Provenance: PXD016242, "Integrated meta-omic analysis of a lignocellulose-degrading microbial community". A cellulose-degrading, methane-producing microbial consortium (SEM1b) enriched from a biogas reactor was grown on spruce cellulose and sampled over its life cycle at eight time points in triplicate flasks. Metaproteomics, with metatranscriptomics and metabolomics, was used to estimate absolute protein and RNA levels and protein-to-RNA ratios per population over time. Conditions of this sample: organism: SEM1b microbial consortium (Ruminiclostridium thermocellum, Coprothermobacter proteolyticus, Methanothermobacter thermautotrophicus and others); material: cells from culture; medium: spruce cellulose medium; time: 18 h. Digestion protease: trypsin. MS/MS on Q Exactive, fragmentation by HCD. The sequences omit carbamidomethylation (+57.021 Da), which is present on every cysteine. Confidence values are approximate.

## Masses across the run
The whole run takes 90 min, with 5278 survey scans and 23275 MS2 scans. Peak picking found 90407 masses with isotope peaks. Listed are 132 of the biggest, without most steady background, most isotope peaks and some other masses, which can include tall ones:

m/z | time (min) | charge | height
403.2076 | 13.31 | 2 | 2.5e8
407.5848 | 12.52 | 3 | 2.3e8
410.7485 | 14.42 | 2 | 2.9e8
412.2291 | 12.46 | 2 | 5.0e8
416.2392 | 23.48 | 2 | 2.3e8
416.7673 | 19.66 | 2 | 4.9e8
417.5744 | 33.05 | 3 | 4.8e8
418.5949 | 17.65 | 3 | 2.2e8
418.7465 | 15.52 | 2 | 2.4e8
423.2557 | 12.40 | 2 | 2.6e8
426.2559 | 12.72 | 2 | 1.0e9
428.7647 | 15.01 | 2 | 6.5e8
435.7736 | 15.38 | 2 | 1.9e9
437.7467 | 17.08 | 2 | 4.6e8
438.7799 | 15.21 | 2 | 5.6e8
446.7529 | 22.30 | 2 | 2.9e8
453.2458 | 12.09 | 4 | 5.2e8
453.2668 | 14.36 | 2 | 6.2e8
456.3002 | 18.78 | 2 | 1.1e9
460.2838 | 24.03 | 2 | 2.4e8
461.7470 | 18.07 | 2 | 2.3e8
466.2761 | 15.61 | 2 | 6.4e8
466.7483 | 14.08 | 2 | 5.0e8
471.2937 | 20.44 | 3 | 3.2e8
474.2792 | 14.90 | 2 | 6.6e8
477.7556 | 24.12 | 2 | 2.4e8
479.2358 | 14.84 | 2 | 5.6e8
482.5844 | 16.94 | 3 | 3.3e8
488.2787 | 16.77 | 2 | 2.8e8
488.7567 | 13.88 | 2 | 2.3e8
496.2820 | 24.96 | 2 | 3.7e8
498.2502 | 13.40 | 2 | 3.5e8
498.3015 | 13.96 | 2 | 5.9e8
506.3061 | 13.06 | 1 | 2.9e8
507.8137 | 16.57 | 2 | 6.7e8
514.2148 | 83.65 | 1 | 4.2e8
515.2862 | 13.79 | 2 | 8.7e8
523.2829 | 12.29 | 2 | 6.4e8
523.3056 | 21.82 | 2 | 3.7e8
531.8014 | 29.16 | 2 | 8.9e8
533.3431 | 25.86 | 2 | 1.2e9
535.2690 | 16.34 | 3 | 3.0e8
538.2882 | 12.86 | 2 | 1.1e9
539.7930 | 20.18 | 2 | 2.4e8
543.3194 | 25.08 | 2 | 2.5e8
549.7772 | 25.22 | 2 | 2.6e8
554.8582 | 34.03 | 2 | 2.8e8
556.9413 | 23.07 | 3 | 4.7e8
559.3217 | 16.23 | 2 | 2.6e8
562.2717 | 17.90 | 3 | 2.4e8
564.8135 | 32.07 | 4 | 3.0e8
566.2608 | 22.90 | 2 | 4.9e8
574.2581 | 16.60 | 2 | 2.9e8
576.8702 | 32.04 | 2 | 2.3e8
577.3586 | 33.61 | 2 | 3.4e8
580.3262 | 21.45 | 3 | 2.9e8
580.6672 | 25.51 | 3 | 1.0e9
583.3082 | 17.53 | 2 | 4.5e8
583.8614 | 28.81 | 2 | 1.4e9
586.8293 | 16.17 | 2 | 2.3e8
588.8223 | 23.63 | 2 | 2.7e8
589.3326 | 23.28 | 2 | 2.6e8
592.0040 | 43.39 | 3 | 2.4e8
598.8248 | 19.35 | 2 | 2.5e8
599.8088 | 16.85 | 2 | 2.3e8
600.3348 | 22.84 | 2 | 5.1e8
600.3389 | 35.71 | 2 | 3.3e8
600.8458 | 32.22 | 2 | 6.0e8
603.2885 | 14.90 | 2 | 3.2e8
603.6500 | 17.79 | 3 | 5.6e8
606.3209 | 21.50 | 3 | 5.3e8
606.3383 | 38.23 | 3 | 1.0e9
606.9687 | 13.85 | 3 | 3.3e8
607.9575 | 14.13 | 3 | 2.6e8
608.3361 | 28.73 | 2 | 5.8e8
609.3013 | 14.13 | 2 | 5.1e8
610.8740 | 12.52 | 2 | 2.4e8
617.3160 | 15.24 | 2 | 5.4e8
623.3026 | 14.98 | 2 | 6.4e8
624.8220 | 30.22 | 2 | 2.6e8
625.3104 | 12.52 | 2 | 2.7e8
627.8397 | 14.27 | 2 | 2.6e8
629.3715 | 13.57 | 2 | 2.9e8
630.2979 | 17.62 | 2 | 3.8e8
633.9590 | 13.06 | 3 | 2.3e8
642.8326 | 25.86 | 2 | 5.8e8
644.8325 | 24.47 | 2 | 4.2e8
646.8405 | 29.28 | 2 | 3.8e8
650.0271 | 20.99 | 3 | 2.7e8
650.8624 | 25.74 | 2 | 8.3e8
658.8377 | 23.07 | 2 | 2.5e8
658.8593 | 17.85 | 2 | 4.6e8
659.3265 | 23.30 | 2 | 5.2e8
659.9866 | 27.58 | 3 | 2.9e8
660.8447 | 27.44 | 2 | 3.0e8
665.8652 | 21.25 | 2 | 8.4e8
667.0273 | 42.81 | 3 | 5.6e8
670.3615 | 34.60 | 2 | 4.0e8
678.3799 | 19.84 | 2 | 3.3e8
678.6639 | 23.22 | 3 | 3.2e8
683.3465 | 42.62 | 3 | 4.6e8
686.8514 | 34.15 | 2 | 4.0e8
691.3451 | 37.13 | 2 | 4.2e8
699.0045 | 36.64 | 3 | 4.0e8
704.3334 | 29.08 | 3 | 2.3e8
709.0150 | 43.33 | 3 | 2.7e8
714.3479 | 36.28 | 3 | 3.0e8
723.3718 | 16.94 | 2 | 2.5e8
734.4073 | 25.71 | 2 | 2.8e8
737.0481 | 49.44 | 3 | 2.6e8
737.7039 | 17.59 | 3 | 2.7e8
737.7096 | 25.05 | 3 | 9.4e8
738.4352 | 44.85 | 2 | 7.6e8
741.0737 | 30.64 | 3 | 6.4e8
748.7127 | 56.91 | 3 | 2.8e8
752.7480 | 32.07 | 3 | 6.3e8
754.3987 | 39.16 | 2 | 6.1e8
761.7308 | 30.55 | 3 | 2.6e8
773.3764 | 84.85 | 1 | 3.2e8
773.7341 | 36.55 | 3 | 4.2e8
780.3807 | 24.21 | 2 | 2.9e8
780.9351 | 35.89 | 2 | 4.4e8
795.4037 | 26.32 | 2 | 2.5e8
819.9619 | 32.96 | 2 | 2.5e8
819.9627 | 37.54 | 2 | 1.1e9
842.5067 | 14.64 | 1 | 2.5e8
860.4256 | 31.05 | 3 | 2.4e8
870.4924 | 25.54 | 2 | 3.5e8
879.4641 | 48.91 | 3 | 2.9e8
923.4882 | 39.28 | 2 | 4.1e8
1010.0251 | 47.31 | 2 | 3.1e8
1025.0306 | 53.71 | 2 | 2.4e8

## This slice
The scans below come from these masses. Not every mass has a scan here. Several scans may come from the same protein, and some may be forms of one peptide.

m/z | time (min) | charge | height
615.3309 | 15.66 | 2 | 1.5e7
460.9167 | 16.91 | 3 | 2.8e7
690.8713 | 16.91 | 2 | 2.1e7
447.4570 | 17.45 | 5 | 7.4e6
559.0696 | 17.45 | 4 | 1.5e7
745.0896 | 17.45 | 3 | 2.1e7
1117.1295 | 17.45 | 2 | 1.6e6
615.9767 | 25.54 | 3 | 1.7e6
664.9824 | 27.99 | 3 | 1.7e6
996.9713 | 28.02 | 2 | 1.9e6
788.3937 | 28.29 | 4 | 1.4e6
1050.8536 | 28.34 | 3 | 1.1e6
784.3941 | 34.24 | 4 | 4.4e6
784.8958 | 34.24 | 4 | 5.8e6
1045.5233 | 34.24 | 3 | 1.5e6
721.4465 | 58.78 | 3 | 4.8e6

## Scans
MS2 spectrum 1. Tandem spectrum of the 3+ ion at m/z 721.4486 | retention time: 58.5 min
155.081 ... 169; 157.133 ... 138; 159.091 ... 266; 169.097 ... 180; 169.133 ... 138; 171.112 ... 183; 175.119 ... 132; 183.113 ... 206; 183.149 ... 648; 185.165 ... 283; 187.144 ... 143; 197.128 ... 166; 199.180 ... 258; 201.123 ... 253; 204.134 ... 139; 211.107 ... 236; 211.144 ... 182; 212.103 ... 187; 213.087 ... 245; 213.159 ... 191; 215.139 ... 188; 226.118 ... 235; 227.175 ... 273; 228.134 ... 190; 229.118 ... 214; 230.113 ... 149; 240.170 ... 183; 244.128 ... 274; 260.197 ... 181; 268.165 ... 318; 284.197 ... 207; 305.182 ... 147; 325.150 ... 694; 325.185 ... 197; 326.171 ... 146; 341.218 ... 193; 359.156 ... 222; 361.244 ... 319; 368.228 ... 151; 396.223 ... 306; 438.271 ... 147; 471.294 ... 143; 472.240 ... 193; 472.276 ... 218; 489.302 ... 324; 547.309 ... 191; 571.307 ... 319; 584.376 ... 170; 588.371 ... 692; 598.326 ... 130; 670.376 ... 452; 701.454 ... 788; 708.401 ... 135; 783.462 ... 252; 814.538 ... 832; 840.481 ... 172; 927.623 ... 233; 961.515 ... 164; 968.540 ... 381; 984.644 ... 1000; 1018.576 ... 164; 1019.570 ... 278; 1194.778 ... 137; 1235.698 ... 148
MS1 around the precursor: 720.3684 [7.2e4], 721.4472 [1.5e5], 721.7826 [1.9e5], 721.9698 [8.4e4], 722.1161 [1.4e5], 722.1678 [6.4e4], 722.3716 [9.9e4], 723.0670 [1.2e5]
Match: DKDIVVIGAGPIGILLVQTLK (0.90)
From: Alcohol dehydrogenase GroES domain protein (Cthe_0388, A3DCE7, Acetivibrio thermocellus)
Assignments: 155.081 [int(GP)], 171.112 [int(IG)], 183.149 [int(PI-CO)], 185.165 [int(IV-CO)], 187.144 [int(TL-CO)], 197.128 [int(TL-H2O)], 199.180 [int(IL-CO)], 201.123 [int(DI-CO)], 211.144 [int(PI)], 212.103 [int(QT-H2O)], 213.159 [int(IV)], 215.139 [int(TL)], 226.118 [b2-H2O], 227.175 [int(IL)], 228.134 [int(VQ)], 229.118 [int(DI)], 230.113 [int(QT)], 244.128 [b2], 260.197 [y2], 268.165 [int(GPI)], 284.197 [int(IGI)], 325.185 [int(GPIG)], 341.218 [int(LVQ)], 359.156 [b3], 361.244 [y3], 471.294 [y4-H2O], 472.240 [b4], 472.276 [y4-NH3], 489.302 [y4], 571.307 [b5], 588.371 [y5], 670.376 [b6], 701.454 [y6], 783.462 [b7], 814.538 [y7], 840.481 [b8], 927.623 [y8], 968.540 [b10], 984.644 [y9], 1194.778 [y11], 1235.698 [b13]

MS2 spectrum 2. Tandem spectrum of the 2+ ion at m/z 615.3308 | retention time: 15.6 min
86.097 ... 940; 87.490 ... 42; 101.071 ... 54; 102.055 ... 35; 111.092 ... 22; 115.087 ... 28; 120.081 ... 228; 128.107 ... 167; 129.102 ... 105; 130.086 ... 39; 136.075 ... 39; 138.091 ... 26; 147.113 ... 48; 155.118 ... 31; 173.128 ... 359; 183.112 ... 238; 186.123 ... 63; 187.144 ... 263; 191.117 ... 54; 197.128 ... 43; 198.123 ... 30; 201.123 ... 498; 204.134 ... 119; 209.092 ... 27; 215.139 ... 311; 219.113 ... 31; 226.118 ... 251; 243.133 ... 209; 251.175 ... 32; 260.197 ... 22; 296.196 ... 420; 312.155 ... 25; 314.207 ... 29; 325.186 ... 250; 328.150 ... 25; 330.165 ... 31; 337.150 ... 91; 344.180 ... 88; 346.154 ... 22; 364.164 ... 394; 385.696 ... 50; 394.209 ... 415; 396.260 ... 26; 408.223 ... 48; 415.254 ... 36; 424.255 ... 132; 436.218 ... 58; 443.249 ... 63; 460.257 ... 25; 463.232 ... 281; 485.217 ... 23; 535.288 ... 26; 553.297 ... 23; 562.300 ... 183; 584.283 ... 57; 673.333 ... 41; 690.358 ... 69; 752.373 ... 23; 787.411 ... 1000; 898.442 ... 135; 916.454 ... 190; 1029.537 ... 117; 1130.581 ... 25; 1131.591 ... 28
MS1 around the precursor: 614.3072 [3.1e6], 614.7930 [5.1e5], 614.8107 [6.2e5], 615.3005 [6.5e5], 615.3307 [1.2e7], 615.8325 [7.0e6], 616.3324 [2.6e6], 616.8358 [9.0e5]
Match: VTIEPQVVCGK (0.99)
From: Alcohol dehydrogenase GroES domain protein (Cthe_0388, A3DCE7, Acetivibrio thermocellus)
Assignments: 86.097 [immonium L/I], 101.071 [immonium Q], 102.055 [immonium E], 129.102 [y1-H2O], 130.086 [y1-NH3], 147.113 [y1], 173.128 [a2], 183.112 [b2-H2O], 186.123 [y2-H2O], 187.144 [int(TI-CO)], 197.128 [int(TI-H2O)], 198.123 [int(PQ-CO)], 201.123 [b2], 204.134 [y2], 215.139 [int(TI)], 226.118 [int(PQ)], 243.133 [int(IE)], 296.196 [b3-H2O], 314.207 [b3], 325.186 [int(PQV)], 344.180 [int(TIE)], 346.154 [y3-H2O], 364.164 [y3], 385.696 [y7-NH3++], 394.209 [y7++], 415.254 [a4], 424.255 [int(PQVV)], 443.249 [b4], 463.232 [y4], 562.300 [y5], 584.283 [int(PQVVC)], 673.333 [y6-NH3], 690.358 [y6], 787.411 [y7], 898.442 [y8-H2O], 916.454 [y8], 1029.537 [y9], 1130.581 [y10], 1131.591 [y10 iso1]

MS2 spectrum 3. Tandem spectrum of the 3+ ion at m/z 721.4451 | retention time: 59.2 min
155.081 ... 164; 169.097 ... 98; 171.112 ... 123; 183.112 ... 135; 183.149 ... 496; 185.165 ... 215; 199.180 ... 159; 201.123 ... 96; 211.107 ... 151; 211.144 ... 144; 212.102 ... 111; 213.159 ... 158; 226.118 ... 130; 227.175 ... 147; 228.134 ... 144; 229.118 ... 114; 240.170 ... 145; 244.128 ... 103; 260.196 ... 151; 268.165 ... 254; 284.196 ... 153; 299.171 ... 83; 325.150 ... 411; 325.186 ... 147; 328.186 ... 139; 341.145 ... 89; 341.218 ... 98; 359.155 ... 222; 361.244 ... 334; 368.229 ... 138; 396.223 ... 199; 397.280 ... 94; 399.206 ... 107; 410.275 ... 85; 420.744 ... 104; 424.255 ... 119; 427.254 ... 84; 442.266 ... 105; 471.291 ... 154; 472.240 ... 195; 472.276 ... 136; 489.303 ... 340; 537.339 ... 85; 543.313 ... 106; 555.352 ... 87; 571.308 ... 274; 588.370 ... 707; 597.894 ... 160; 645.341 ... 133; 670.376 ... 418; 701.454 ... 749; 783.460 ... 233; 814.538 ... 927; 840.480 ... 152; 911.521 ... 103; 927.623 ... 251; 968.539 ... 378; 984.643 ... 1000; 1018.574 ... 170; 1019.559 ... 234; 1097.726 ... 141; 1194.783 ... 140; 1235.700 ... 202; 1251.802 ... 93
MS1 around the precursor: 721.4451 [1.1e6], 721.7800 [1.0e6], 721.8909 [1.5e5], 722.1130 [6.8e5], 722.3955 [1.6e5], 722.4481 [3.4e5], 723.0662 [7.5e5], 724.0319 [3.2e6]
The same precursor as scan 1. Shared peaks include scan 1's y3, y4, y5, y6, y7, y8, y9 and y11.
Match: DKDIVVIGAGPIGILLVQTLK (0.99)
From: Alcohol dehydrogenase GroES domain protein (Cthe_0388, A3DCE7, Acetivibrio thermocellus)
Assignments: 155.081 [int(GP)], 171.112 [int(IG)], 183.149 [int(PI-CO)], 185.165 [int(IV-CO)], 199.180 [int(IL-CO)], 201.123 [int(DI-CO)], 211.144 [int(PI)], 213.159 [int(IV)], 226.118 [b2-H2O], 227.175 [int(IL)], 228.134 [int(VQ)], 229.118 [int(DI)], 244.128 [b2], 260.196 [y2], 268.165 [int(GPI)], 284.196 [int(IGI)], 299.171 [int(IGAG)], 325.186 [int(GPIG)], 328.186 [int(DIV)], 341.145 [b3-H2O], 341.218 [int(LVQ)], 359.155 [b3], 361.244 [y3], 397.280 [int(IGIL)], 420.744 [b8++], 427.254 [int(DIVV)], 442.266 [int(LVQT)], 471.291 [y4-H2O], 472.240 [b4], 472.276 [y4-NH3], 489.303 [y4], 543.313 [a5], 571.308 [b5], 588.370 [y5], 597.894 [y11++], 670.376 [b6], 701.454 [y6], 783.460 [b7], 814.538 [y7], 840.480 [b8], 911.521 [b9], 927.623 [y8], 968.539 [b10], 984.643 [y9], 1097.726 [y10], 1194.783 [y11], 1235.700 [b13], 1251.802 [y12]

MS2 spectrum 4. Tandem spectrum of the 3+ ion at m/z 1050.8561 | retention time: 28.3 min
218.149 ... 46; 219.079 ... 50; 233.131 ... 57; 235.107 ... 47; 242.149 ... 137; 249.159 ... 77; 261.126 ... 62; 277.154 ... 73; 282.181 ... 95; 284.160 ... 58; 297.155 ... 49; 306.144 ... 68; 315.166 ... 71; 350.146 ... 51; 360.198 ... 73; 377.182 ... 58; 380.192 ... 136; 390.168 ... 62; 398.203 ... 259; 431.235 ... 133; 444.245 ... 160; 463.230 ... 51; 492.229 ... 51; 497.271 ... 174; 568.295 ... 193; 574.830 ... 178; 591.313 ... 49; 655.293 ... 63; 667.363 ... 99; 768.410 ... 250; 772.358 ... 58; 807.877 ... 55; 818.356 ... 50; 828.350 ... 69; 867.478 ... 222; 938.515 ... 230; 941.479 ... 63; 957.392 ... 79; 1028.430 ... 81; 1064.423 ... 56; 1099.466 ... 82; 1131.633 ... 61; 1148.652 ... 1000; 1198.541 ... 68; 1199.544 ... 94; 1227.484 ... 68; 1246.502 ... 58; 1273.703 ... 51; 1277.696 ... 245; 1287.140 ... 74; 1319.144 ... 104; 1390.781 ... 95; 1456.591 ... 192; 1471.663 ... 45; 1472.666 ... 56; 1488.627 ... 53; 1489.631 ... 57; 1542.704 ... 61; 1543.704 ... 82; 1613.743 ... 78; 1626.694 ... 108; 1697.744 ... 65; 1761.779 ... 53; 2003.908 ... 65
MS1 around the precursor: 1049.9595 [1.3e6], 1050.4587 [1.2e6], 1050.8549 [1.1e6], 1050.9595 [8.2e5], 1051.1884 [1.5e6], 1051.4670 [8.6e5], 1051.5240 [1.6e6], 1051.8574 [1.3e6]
Match: NVTTVPDHLSYDEAAM(+15.99)IEPLAVTVHAANR (0.99)
From: Alcohol dehydrogenase GroES domain protein (Cthe_0388, A3DCE7, Acetivibrio thermocellus)
Assignments: 219.079 [int(AM(+15.99))], 233.131 [int(M(+15.99)I-CO)], 261.126 [int(M(+15.99)I)], 282.181 [int(PLA)], 297.155 [b3-H2O], 315.166 [b3], 350.146 [int(PDH)], 360.198 [y3], 390.168 [int(M(+15.99)IE)], 398.203 [b4-H2O], 431.235 [y4], 463.230 [int(PDHL)], 497.271 [b5-H2O], 568.295 [y5], 574.830 [y11++], 667.363 [y6], 768.410 [y7], 867.478 [y8], 938.515 [y9], 1131.633 [y11-NH3], 1148.652 [y11], 1277.696 [y12], 1390.781 [y13], 1471.663 [b13], 1472.666 [b13 iso1], 1542.704 [b14], 1543.704 [b14 iso1], 1613.743 [b15]

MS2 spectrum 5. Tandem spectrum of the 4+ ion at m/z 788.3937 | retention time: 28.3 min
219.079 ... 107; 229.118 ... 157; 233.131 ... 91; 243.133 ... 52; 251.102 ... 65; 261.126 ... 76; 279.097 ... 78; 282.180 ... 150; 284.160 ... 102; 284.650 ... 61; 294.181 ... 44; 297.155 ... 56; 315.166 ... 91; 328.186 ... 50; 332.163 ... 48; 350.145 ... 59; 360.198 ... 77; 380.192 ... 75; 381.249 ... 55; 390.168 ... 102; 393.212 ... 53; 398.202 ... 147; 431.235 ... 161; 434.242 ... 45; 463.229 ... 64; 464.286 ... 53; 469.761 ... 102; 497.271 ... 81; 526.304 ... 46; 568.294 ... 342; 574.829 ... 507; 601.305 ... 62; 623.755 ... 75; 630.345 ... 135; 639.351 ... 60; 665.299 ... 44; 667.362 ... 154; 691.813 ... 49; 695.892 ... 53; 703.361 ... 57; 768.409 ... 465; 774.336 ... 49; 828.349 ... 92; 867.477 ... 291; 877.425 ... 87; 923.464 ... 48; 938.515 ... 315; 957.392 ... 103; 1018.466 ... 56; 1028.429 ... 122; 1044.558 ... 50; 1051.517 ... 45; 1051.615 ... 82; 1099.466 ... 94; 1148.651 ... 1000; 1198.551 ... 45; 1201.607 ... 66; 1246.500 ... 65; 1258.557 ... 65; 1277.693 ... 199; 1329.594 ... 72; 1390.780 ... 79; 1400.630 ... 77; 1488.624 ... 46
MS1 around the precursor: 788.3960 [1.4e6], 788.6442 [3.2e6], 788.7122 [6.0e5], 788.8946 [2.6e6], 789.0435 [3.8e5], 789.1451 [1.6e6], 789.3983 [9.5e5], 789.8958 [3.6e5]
The same neutral mass as scan 4, at another charge and at about the same time. Recurring here: scan 4's y6, y7, y8, y9, y11, y11++, y12 and y13.
Match: NVTTVPDHLSYDEAAM(+15.99)IEPLAVTVHAANR (0.90)
From: Alcohol dehydrogenase GroES domain protein (Cthe_0388, A3DCE7, Acetivibrio thermocellus)
Assignments: 219.079 [int(AM(+15.99))], 233.131 [int(M(+15.99)I-CO)], 243.133 [int(IE)], 251.102 [int(SY)], 261.126 [int(M(+15.99)I)], 279.097 [int(YD)], 282.180 [int(PLA)], 284.650 [y5++], 297.155 [b3-H2O], 315.166 [b3], 332.163 [int(AM(+15.99)I)], 350.145 [int(PDH)], 360.198 [y3], 381.249 [int(PLAV)], 390.168 [int(M(+15.99)IE)], 398.202 [b4-H2O], 431.235 [y4], 434.242 [y8++], 463.229 [int(PDHL)], 469.761 [y9++], 497.271 [b5-H2O], 526.304 [y10++], 568.294 [y5], 574.829 [y11++], 630.345 [y12-H2O++], 639.351 [y12++], 667.362 [y6], 695.892 [y13++], 768.409 [y7], 867.477 [y8], 938.515 [y9], 1148.651 [y11], 1277.693 [y12], 1390.780 [y13]

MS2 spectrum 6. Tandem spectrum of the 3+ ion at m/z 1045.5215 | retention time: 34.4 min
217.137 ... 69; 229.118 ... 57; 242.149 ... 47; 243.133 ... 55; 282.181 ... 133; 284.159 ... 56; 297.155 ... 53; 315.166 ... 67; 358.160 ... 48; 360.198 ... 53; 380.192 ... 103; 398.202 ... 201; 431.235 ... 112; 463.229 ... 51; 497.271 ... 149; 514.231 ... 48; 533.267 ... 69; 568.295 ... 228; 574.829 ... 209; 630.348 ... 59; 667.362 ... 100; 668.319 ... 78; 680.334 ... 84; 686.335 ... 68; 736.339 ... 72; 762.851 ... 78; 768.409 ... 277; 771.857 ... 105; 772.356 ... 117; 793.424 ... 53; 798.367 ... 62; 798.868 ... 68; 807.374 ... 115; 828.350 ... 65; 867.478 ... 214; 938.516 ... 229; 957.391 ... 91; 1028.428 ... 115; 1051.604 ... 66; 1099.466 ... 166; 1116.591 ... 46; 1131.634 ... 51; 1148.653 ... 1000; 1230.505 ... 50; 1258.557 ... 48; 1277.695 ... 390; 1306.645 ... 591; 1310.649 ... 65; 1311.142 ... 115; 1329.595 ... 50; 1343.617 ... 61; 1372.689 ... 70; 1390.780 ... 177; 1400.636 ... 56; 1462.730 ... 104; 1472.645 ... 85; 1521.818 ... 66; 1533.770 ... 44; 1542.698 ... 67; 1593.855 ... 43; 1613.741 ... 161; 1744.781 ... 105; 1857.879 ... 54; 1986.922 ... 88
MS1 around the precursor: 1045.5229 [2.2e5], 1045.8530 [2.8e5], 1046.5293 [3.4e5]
Against scan 5, the neutral mass is about 16.00 Da lighter. The peaks in common include that scan's y6, y7, y8, y9, y11, y11++, y12 and y13.
Match: NVTTVPDHLSYDEAAMIEPLAVTVHAANR (0.99)
From: Alcohol dehydrogenase GroES domain protein (Cthe_0388, A3DCE7, Acetivibrio thermocellus)
Assignments: 243.133 [int(IE)], 282.181 [int(PLA)], 297.155 [b3-H2O], 315.166 [b3], 360.198 [y3], 398.202 [b4-H2O], 431.235 [y4], 463.229 [int(PDHL)], 497.271 [b5-H2O], 568.295 [y5], 574.829 [y11++], 630.348 [y12-H2O++], 667.362 [y6], 736.339 [b13++], 762.851 [b14-H2O++], 768.409 [y7], 771.857 [b14++], 772.356 [b14++ iso1], 798.367 [b15-H2O++], 798.868 [b15-NH3++], 807.374 [b15++], 867.478 [y8], 938.516 [y9], 1051.604 [y10], 1131.634 [y11-NH3], 1148.653 [y11], 1277.695 [y12], 1310.649 [y24++], 1311.142 [y24++ iso1], 1390.780 [y13], 1521.818 [y14], 1542.698 [b14], 1613.741 [b15], 1744.781 [b16], 1857.879 [b17], 1986.922 [b18]

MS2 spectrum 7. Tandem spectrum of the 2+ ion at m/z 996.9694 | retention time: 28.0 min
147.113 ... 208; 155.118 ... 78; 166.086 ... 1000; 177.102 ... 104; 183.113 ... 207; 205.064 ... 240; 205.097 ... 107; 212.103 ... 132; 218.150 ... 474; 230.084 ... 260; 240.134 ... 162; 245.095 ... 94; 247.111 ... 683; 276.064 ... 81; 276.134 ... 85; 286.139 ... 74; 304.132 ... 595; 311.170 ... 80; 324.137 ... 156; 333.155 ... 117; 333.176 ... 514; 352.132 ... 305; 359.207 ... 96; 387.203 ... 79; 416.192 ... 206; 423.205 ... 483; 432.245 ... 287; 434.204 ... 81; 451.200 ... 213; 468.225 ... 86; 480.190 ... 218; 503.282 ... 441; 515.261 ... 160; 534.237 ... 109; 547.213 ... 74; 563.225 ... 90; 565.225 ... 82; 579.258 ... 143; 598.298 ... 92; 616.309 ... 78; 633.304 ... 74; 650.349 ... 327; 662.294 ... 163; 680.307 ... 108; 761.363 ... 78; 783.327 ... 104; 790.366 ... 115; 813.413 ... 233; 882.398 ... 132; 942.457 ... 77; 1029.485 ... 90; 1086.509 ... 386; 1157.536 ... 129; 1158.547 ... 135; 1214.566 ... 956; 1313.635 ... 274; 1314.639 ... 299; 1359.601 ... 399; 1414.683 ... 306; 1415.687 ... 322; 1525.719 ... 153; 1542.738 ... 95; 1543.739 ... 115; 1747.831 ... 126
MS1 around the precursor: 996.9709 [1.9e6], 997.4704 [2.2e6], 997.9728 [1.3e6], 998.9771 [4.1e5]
Match: VM(+15.99)GFQTVGAGSEYFAVDAK (0.99)
From: Alcohol dehydrogenase GroES domain protein (Cthe_0388, A3DCE7, Acetivibrio thermocellus)
Assignments: 147.113 [y1], 177.102 [int(GF-CO)], 183.113 [b2-CH4SO], 205.064 [int(M(+15.99)G)], 205.097 [int(GF)], 218.150 [y2], 240.134 [b3-CH4SO], 247.111 [b2], 276.134 [a3], 286.139 [int(AVD)], 304.132 [b3], 333.155 [int(GFQ)], 333.176 [y3], 352.132 [int(M(+15.99)GF)], 387.203 [b4-CH4SO], 423.205 [a4], 432.245 [y4], 434.204 [int(GFQT)], 451.200 [b4], 480.190 [int(M(+15.99)GFQ)], 503.282 [y5], 515.261 [b5-CH4SO], 579.258 [b5], 616.309 [b6-CH4SO], 650.349 [y6], 662.294 [b6-H2O], 680.307 [b6], 761.363 [b7-H2O], 813.413 [y7], 942.457 [y8], 1029.485 [y9], 1086.509 [y10], 1157.536 [y11], 1158.547 [y11 iso1], 1214.566 [y12], 1313.635 [y13], 1314.639 [y13 iso1], 1414.683 [y14], 1415.687 [y14 iso1], 1525.719 [y15-NH3], 1542.738 [y15], 1543.739 [y15 iso1]

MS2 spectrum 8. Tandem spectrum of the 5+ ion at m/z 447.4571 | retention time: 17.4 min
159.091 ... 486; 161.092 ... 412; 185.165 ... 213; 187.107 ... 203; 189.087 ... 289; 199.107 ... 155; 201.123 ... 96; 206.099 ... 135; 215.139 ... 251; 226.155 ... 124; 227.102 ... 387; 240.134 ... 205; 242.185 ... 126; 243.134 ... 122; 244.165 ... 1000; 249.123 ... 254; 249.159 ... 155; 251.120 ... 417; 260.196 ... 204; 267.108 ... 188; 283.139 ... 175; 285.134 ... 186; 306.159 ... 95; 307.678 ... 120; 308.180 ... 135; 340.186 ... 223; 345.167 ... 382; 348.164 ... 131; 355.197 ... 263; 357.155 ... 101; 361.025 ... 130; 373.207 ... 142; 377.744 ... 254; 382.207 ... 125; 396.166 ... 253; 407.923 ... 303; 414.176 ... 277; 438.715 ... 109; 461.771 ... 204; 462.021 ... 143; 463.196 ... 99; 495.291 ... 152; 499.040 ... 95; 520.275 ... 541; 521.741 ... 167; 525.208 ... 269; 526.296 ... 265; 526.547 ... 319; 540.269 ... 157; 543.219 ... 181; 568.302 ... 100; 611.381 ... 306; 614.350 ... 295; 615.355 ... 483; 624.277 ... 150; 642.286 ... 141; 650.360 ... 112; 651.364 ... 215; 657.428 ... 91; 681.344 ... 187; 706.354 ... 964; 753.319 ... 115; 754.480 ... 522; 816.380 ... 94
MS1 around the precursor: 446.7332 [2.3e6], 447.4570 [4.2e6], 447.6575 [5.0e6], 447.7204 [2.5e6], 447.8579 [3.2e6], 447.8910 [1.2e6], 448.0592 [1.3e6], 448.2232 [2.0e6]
Match: IEFHEVEKPELKPGQVLIK (0.90)
From: Alcohol dehydrogenase GroES domain protein (Cthe_0388, A3DCE7, Acetivibrio thermocellus)
Assignments: 215.139 [a2], 242.185 [y2-H2O], 243.134 [b2], 260.196 [y2], 377.744 [y7++], 407.923 [y11+++], 611.381 [y11++], 615.355 [y16+++], 657.428 [y6], 754.480 [y7]

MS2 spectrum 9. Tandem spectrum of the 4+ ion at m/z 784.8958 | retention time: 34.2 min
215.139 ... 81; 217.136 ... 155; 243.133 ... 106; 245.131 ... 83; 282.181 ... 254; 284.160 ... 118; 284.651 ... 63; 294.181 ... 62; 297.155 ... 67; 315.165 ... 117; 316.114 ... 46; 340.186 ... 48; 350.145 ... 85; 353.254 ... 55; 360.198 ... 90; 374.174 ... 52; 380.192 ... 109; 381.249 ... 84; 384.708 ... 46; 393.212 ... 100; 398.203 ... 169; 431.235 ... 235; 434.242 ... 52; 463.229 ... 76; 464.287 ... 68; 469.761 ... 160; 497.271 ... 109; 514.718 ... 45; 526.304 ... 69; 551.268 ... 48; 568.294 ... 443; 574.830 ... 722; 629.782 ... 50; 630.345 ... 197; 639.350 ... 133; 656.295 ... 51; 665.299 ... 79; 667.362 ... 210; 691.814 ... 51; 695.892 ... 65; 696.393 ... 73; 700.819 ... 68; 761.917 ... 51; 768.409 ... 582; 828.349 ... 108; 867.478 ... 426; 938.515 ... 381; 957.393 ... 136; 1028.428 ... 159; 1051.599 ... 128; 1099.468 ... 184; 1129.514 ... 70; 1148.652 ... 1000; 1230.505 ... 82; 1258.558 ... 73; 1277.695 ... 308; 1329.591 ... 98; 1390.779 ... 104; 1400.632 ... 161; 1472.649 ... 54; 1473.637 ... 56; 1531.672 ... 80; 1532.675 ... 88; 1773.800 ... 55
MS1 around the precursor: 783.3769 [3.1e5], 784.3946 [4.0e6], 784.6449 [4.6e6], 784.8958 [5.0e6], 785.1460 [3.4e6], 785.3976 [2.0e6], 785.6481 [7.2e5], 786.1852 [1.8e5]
Match: NVTTVPDHLSYDEAAMIEPLAVTVHAANR with an M+2 precursor (0.90)
From: Alcohol dehydrogenase GroES domain protein (Cthe_0388, A3DCE7, Acetivibrio thermocellus)
Assignments: 215.139 [int(IE-CO)], 217.136 [int(MI-CO)], 243.133 [int(IE)], 245.131 [int(MI)], 282.181 [int(PLA)], 284.651 [y5++], 297.155 [b3-H2O], 315.165 [b3], 316.114 [int(DEA)], 340.186 [int(IEP)], 350.145 [int(PDH)], 360.198 [y3], 374.174 [int(MIE)], 381.249 [int(PLAV)], 384.708 [y7++], 398.203 [b4-H2O], 431.235 [y4], 434.242 [y8++], 463.229 [int(PDHL)], 469.761 [y9++], 497.271 [b5-H2O], 526.304 [y10++], 551.268 [y5-NH3], 568.294 [y5], 574.830 [y11++], 630.345 [y12-H2O++], 639.350 [y12++], 667.362 [y6], 695.892 [y13++], 696.393 [y13++ iso1], 768.409 [y7], 867.478 [y8], 938.515 [y9], 1051.599 [y10], 1148.652 [y11], 1277.695 [y12], 1390.779 [y13]

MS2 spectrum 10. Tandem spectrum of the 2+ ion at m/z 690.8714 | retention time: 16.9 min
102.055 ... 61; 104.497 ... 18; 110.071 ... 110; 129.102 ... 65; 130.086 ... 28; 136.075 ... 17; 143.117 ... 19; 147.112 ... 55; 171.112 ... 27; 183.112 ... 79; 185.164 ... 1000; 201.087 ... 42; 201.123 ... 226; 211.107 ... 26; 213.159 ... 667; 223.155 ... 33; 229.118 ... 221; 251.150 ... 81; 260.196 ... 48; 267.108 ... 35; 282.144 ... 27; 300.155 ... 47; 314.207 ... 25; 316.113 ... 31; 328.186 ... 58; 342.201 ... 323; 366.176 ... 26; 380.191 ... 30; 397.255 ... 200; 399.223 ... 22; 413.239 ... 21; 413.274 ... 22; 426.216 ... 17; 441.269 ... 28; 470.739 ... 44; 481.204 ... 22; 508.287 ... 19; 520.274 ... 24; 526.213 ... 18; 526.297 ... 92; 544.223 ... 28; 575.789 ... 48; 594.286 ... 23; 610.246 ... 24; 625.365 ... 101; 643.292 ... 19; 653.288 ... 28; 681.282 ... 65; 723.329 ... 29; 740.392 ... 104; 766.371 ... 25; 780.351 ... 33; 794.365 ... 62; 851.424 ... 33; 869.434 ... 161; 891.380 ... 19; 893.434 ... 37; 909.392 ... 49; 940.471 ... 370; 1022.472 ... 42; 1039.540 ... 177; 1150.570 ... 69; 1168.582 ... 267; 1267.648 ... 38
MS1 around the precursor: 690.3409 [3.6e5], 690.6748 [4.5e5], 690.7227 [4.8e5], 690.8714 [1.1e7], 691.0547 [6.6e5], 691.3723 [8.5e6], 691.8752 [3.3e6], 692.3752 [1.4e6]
Match: IVEVAEDVEHLK (0.99)
From: Alcohol dehydrogenase GroES domain protein (Cthe_0388, A3DCE7, Acetivibrio thermocellus)
Assignments: 102.055 [immonium E], 110.071 [immonium H], 129.102 [y1-H2O], 130.086 [y1-NH3], 143.117 [int(VA-CO)], 147.112 [y1], 171.112 [int(VA)], 185.164 [a2], 201.087 [int(AE)], 201.123 [int(VE-CO)], 211.107 [int(VE-H2O)], 213.159 [b2], 223.155 [int(HL-CO)], 229.118 [int(VE)], 251.150 [int(HL)], 260.196 [y2], 267.108 [int(EH)], 282.144 [int(EVA-H2O)], 300.155 [int(EVA)], 314.207 [a3], 316.113 [int(AED)], 328.186 [int(VEV)], 342.201 [b3], 366.176 [int(VEH)], 380.191 [int(EHL)], 397.255 [y3], 399.223 [int(VEVA)], 413.274 [a4], 426.216 [y7-H2O++], 441.269 [b4], 470.739 [y8++], 481.204 [int(DVEH)], 508.287 [y4-H2O], 520.274 [y9++], 526.297 [y4], 575.789 [y10-H2O++], 625.365 [y5], 740.392 [y6], 851.424 [y7-H2O], 869.434 [y7], 940.471 [y8], 1039.540 [y9], 1150.570 [y10-H2O], 1168.582 [y10], 1267.648 [y11]

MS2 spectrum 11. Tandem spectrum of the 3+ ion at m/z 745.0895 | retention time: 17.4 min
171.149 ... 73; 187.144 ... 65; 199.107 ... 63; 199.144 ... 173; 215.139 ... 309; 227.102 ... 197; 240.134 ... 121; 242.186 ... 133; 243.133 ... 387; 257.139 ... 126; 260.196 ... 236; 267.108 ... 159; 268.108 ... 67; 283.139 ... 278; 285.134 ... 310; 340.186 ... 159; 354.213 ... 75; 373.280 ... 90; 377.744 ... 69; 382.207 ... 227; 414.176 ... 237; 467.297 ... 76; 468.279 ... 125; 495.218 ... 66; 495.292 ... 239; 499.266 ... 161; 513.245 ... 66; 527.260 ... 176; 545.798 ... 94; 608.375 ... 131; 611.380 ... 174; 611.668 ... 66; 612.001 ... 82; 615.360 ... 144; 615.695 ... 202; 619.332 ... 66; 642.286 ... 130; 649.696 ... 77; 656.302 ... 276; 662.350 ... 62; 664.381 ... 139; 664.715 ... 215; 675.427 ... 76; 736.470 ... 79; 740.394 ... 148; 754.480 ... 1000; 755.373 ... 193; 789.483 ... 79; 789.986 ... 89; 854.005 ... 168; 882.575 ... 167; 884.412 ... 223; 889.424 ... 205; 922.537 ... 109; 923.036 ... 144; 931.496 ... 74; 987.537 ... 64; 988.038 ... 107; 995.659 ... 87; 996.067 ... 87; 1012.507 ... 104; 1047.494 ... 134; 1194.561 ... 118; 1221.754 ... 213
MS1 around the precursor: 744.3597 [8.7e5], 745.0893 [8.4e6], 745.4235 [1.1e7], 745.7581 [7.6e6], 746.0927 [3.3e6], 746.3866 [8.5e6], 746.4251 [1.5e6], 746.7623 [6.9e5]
Same neutral mass as scan 8, at another charge and at about the same time. The peaks in common include that scan's b2, y2, y7, y7++, y11++ and y16+++.
Match: IEFHEVEKPELKPGQVLIK (0.99)
From: Alcohol dehydrogenase GroES domain protein (Cthe_0388, A3DCE7, Acetivibrio thermocellus)
Assignments: 187.144 [y3++], 199.107 [int(PE-CO)], 215.139 [a2], 227.102 [int(PE)], 242.186 [y2-H2O], 243.133 [b2], 257.139 [int(FH-CO)], 260.196 [y2], 267.108 [int(HE)], 283.139 [int(PGQ)], 285.134 [int(FH)], 340.186 [int(PEL)], 373.280 [y3], 377.744 [y7++], 382.207 [int(PGQV)], 414.176 [int(EFH)], 468.279 [int(KPEL)], 495.218 [int(HEVE)], 495.292 [int(PGQVL)], 499.266 [a4], 513.245 [int(FHEV)], 527.260 [b4], 608.375 [int(PGQVLI)], 611.380 [y11++], 615.360 [y16+++], 615.695 [y16+++ iso1], 656.302 [b5], 664.381 [y17+++], 664.715 [y17+++ iso1], 675.427 [y12++], 740.394 [b12++], 754.480 [y7], 755.373 [b6], 789.483 [y14++], 789.986 [y14++ iso1], 854.005 [y15++], 882.575 [y8], 884.412 [b7], 922.537 [y16++], 923.036 [y16++ iso1], 987.537 [b17++], 988.038 [b17++ iso1], 995.659 [y9], 996.067 [y17++], 1012.507 [b8], 1221.754 [y11]

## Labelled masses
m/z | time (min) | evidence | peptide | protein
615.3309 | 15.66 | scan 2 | VTIEPQVVCGK | Alcohol dehydrogenase GroES domain protein (A3DCE7)
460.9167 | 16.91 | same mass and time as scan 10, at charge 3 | IVEVAEDVEHLK | Alcohol dehydrogenase GroES domain protein (A3DCE7)
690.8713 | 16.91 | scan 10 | IVEVAEDVEHLK | Alcohol dehydrogenase GroES domain protein (A3DCE7)
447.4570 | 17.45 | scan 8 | IEFHEVEKPELKPGQVLIK | Alcohol dehydrogenase GroES domain protein (A3DCE7)
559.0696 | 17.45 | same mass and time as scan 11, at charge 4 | IEFHEVEKPELKPGQVLIK | Alcohol dehydrogenase GroES domain protein (A3DCE7)
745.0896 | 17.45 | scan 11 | IEFHEVEKPELKPGQVLIK | Alcohol dehydrogenase GroES domain protein (A3DCE7)
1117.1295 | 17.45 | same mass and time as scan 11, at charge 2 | IEFHEVEKPELKPGQVLIK | Alcohol dehydrogenase GroES domain protein (A3DCE7)
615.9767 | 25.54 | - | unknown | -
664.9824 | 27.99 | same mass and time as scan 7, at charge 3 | VM(+15.99)GFQTVGAGSEYFAVDAK | Alcohol dehydrogenase GroES domain protein (A3DCE7)
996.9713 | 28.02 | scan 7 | VM(+15.99)GFQTVGAGSEYFAVDAK | Alcohol dehydrogenase GroES domain protein (A3DCE7)
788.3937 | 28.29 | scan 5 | NVTTVPDHLSYDEAAM(+15.99)IEPLAVTVHAANR | Alcohol dehydrogenase GroES domain protein (A3DCE7)
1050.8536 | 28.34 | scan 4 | NVTTVPDHLSYDEAAM(+15.99)IEPLAVTVHAANR | Alcohol dehydrogenase GroES domain protein (A3DCE7)
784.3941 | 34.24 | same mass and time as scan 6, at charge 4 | NVTTVPDHLSYDEAAMIEPLAVTVHAANR | Alcohol dehydrogenase GroES domain protein (A3DCE7)
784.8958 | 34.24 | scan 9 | NVTTVPDHLSYDEAAMIEPLAVTVHAANR with an M+2 precursor | Alcohol dehydrogenase GroES domain protein (A3DCE7)
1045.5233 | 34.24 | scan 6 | NVTTVPDHLSYDEAAMIEPLAVTVHAANR | Alcohol dehydrogenase GroES domain protein (A3DCE7)
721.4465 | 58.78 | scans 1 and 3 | DKDIVVIGAGPIGILLVQTLK | Alcohol dehydrogenase GroES domain protein (A3DCE7)

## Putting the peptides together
- Scans 1, 2, 3, 4, 5, 6, 7, 8, 9, 10 and 11: 6 peptides of Alcohol dehydrogenase GroES domain protein (Cthe_0388, A3DCE7, Acetivibrio thermocellus). These scans cover residues 12-30, 65-76, 81-91, 108-155 and 161-181 of its 344 residues.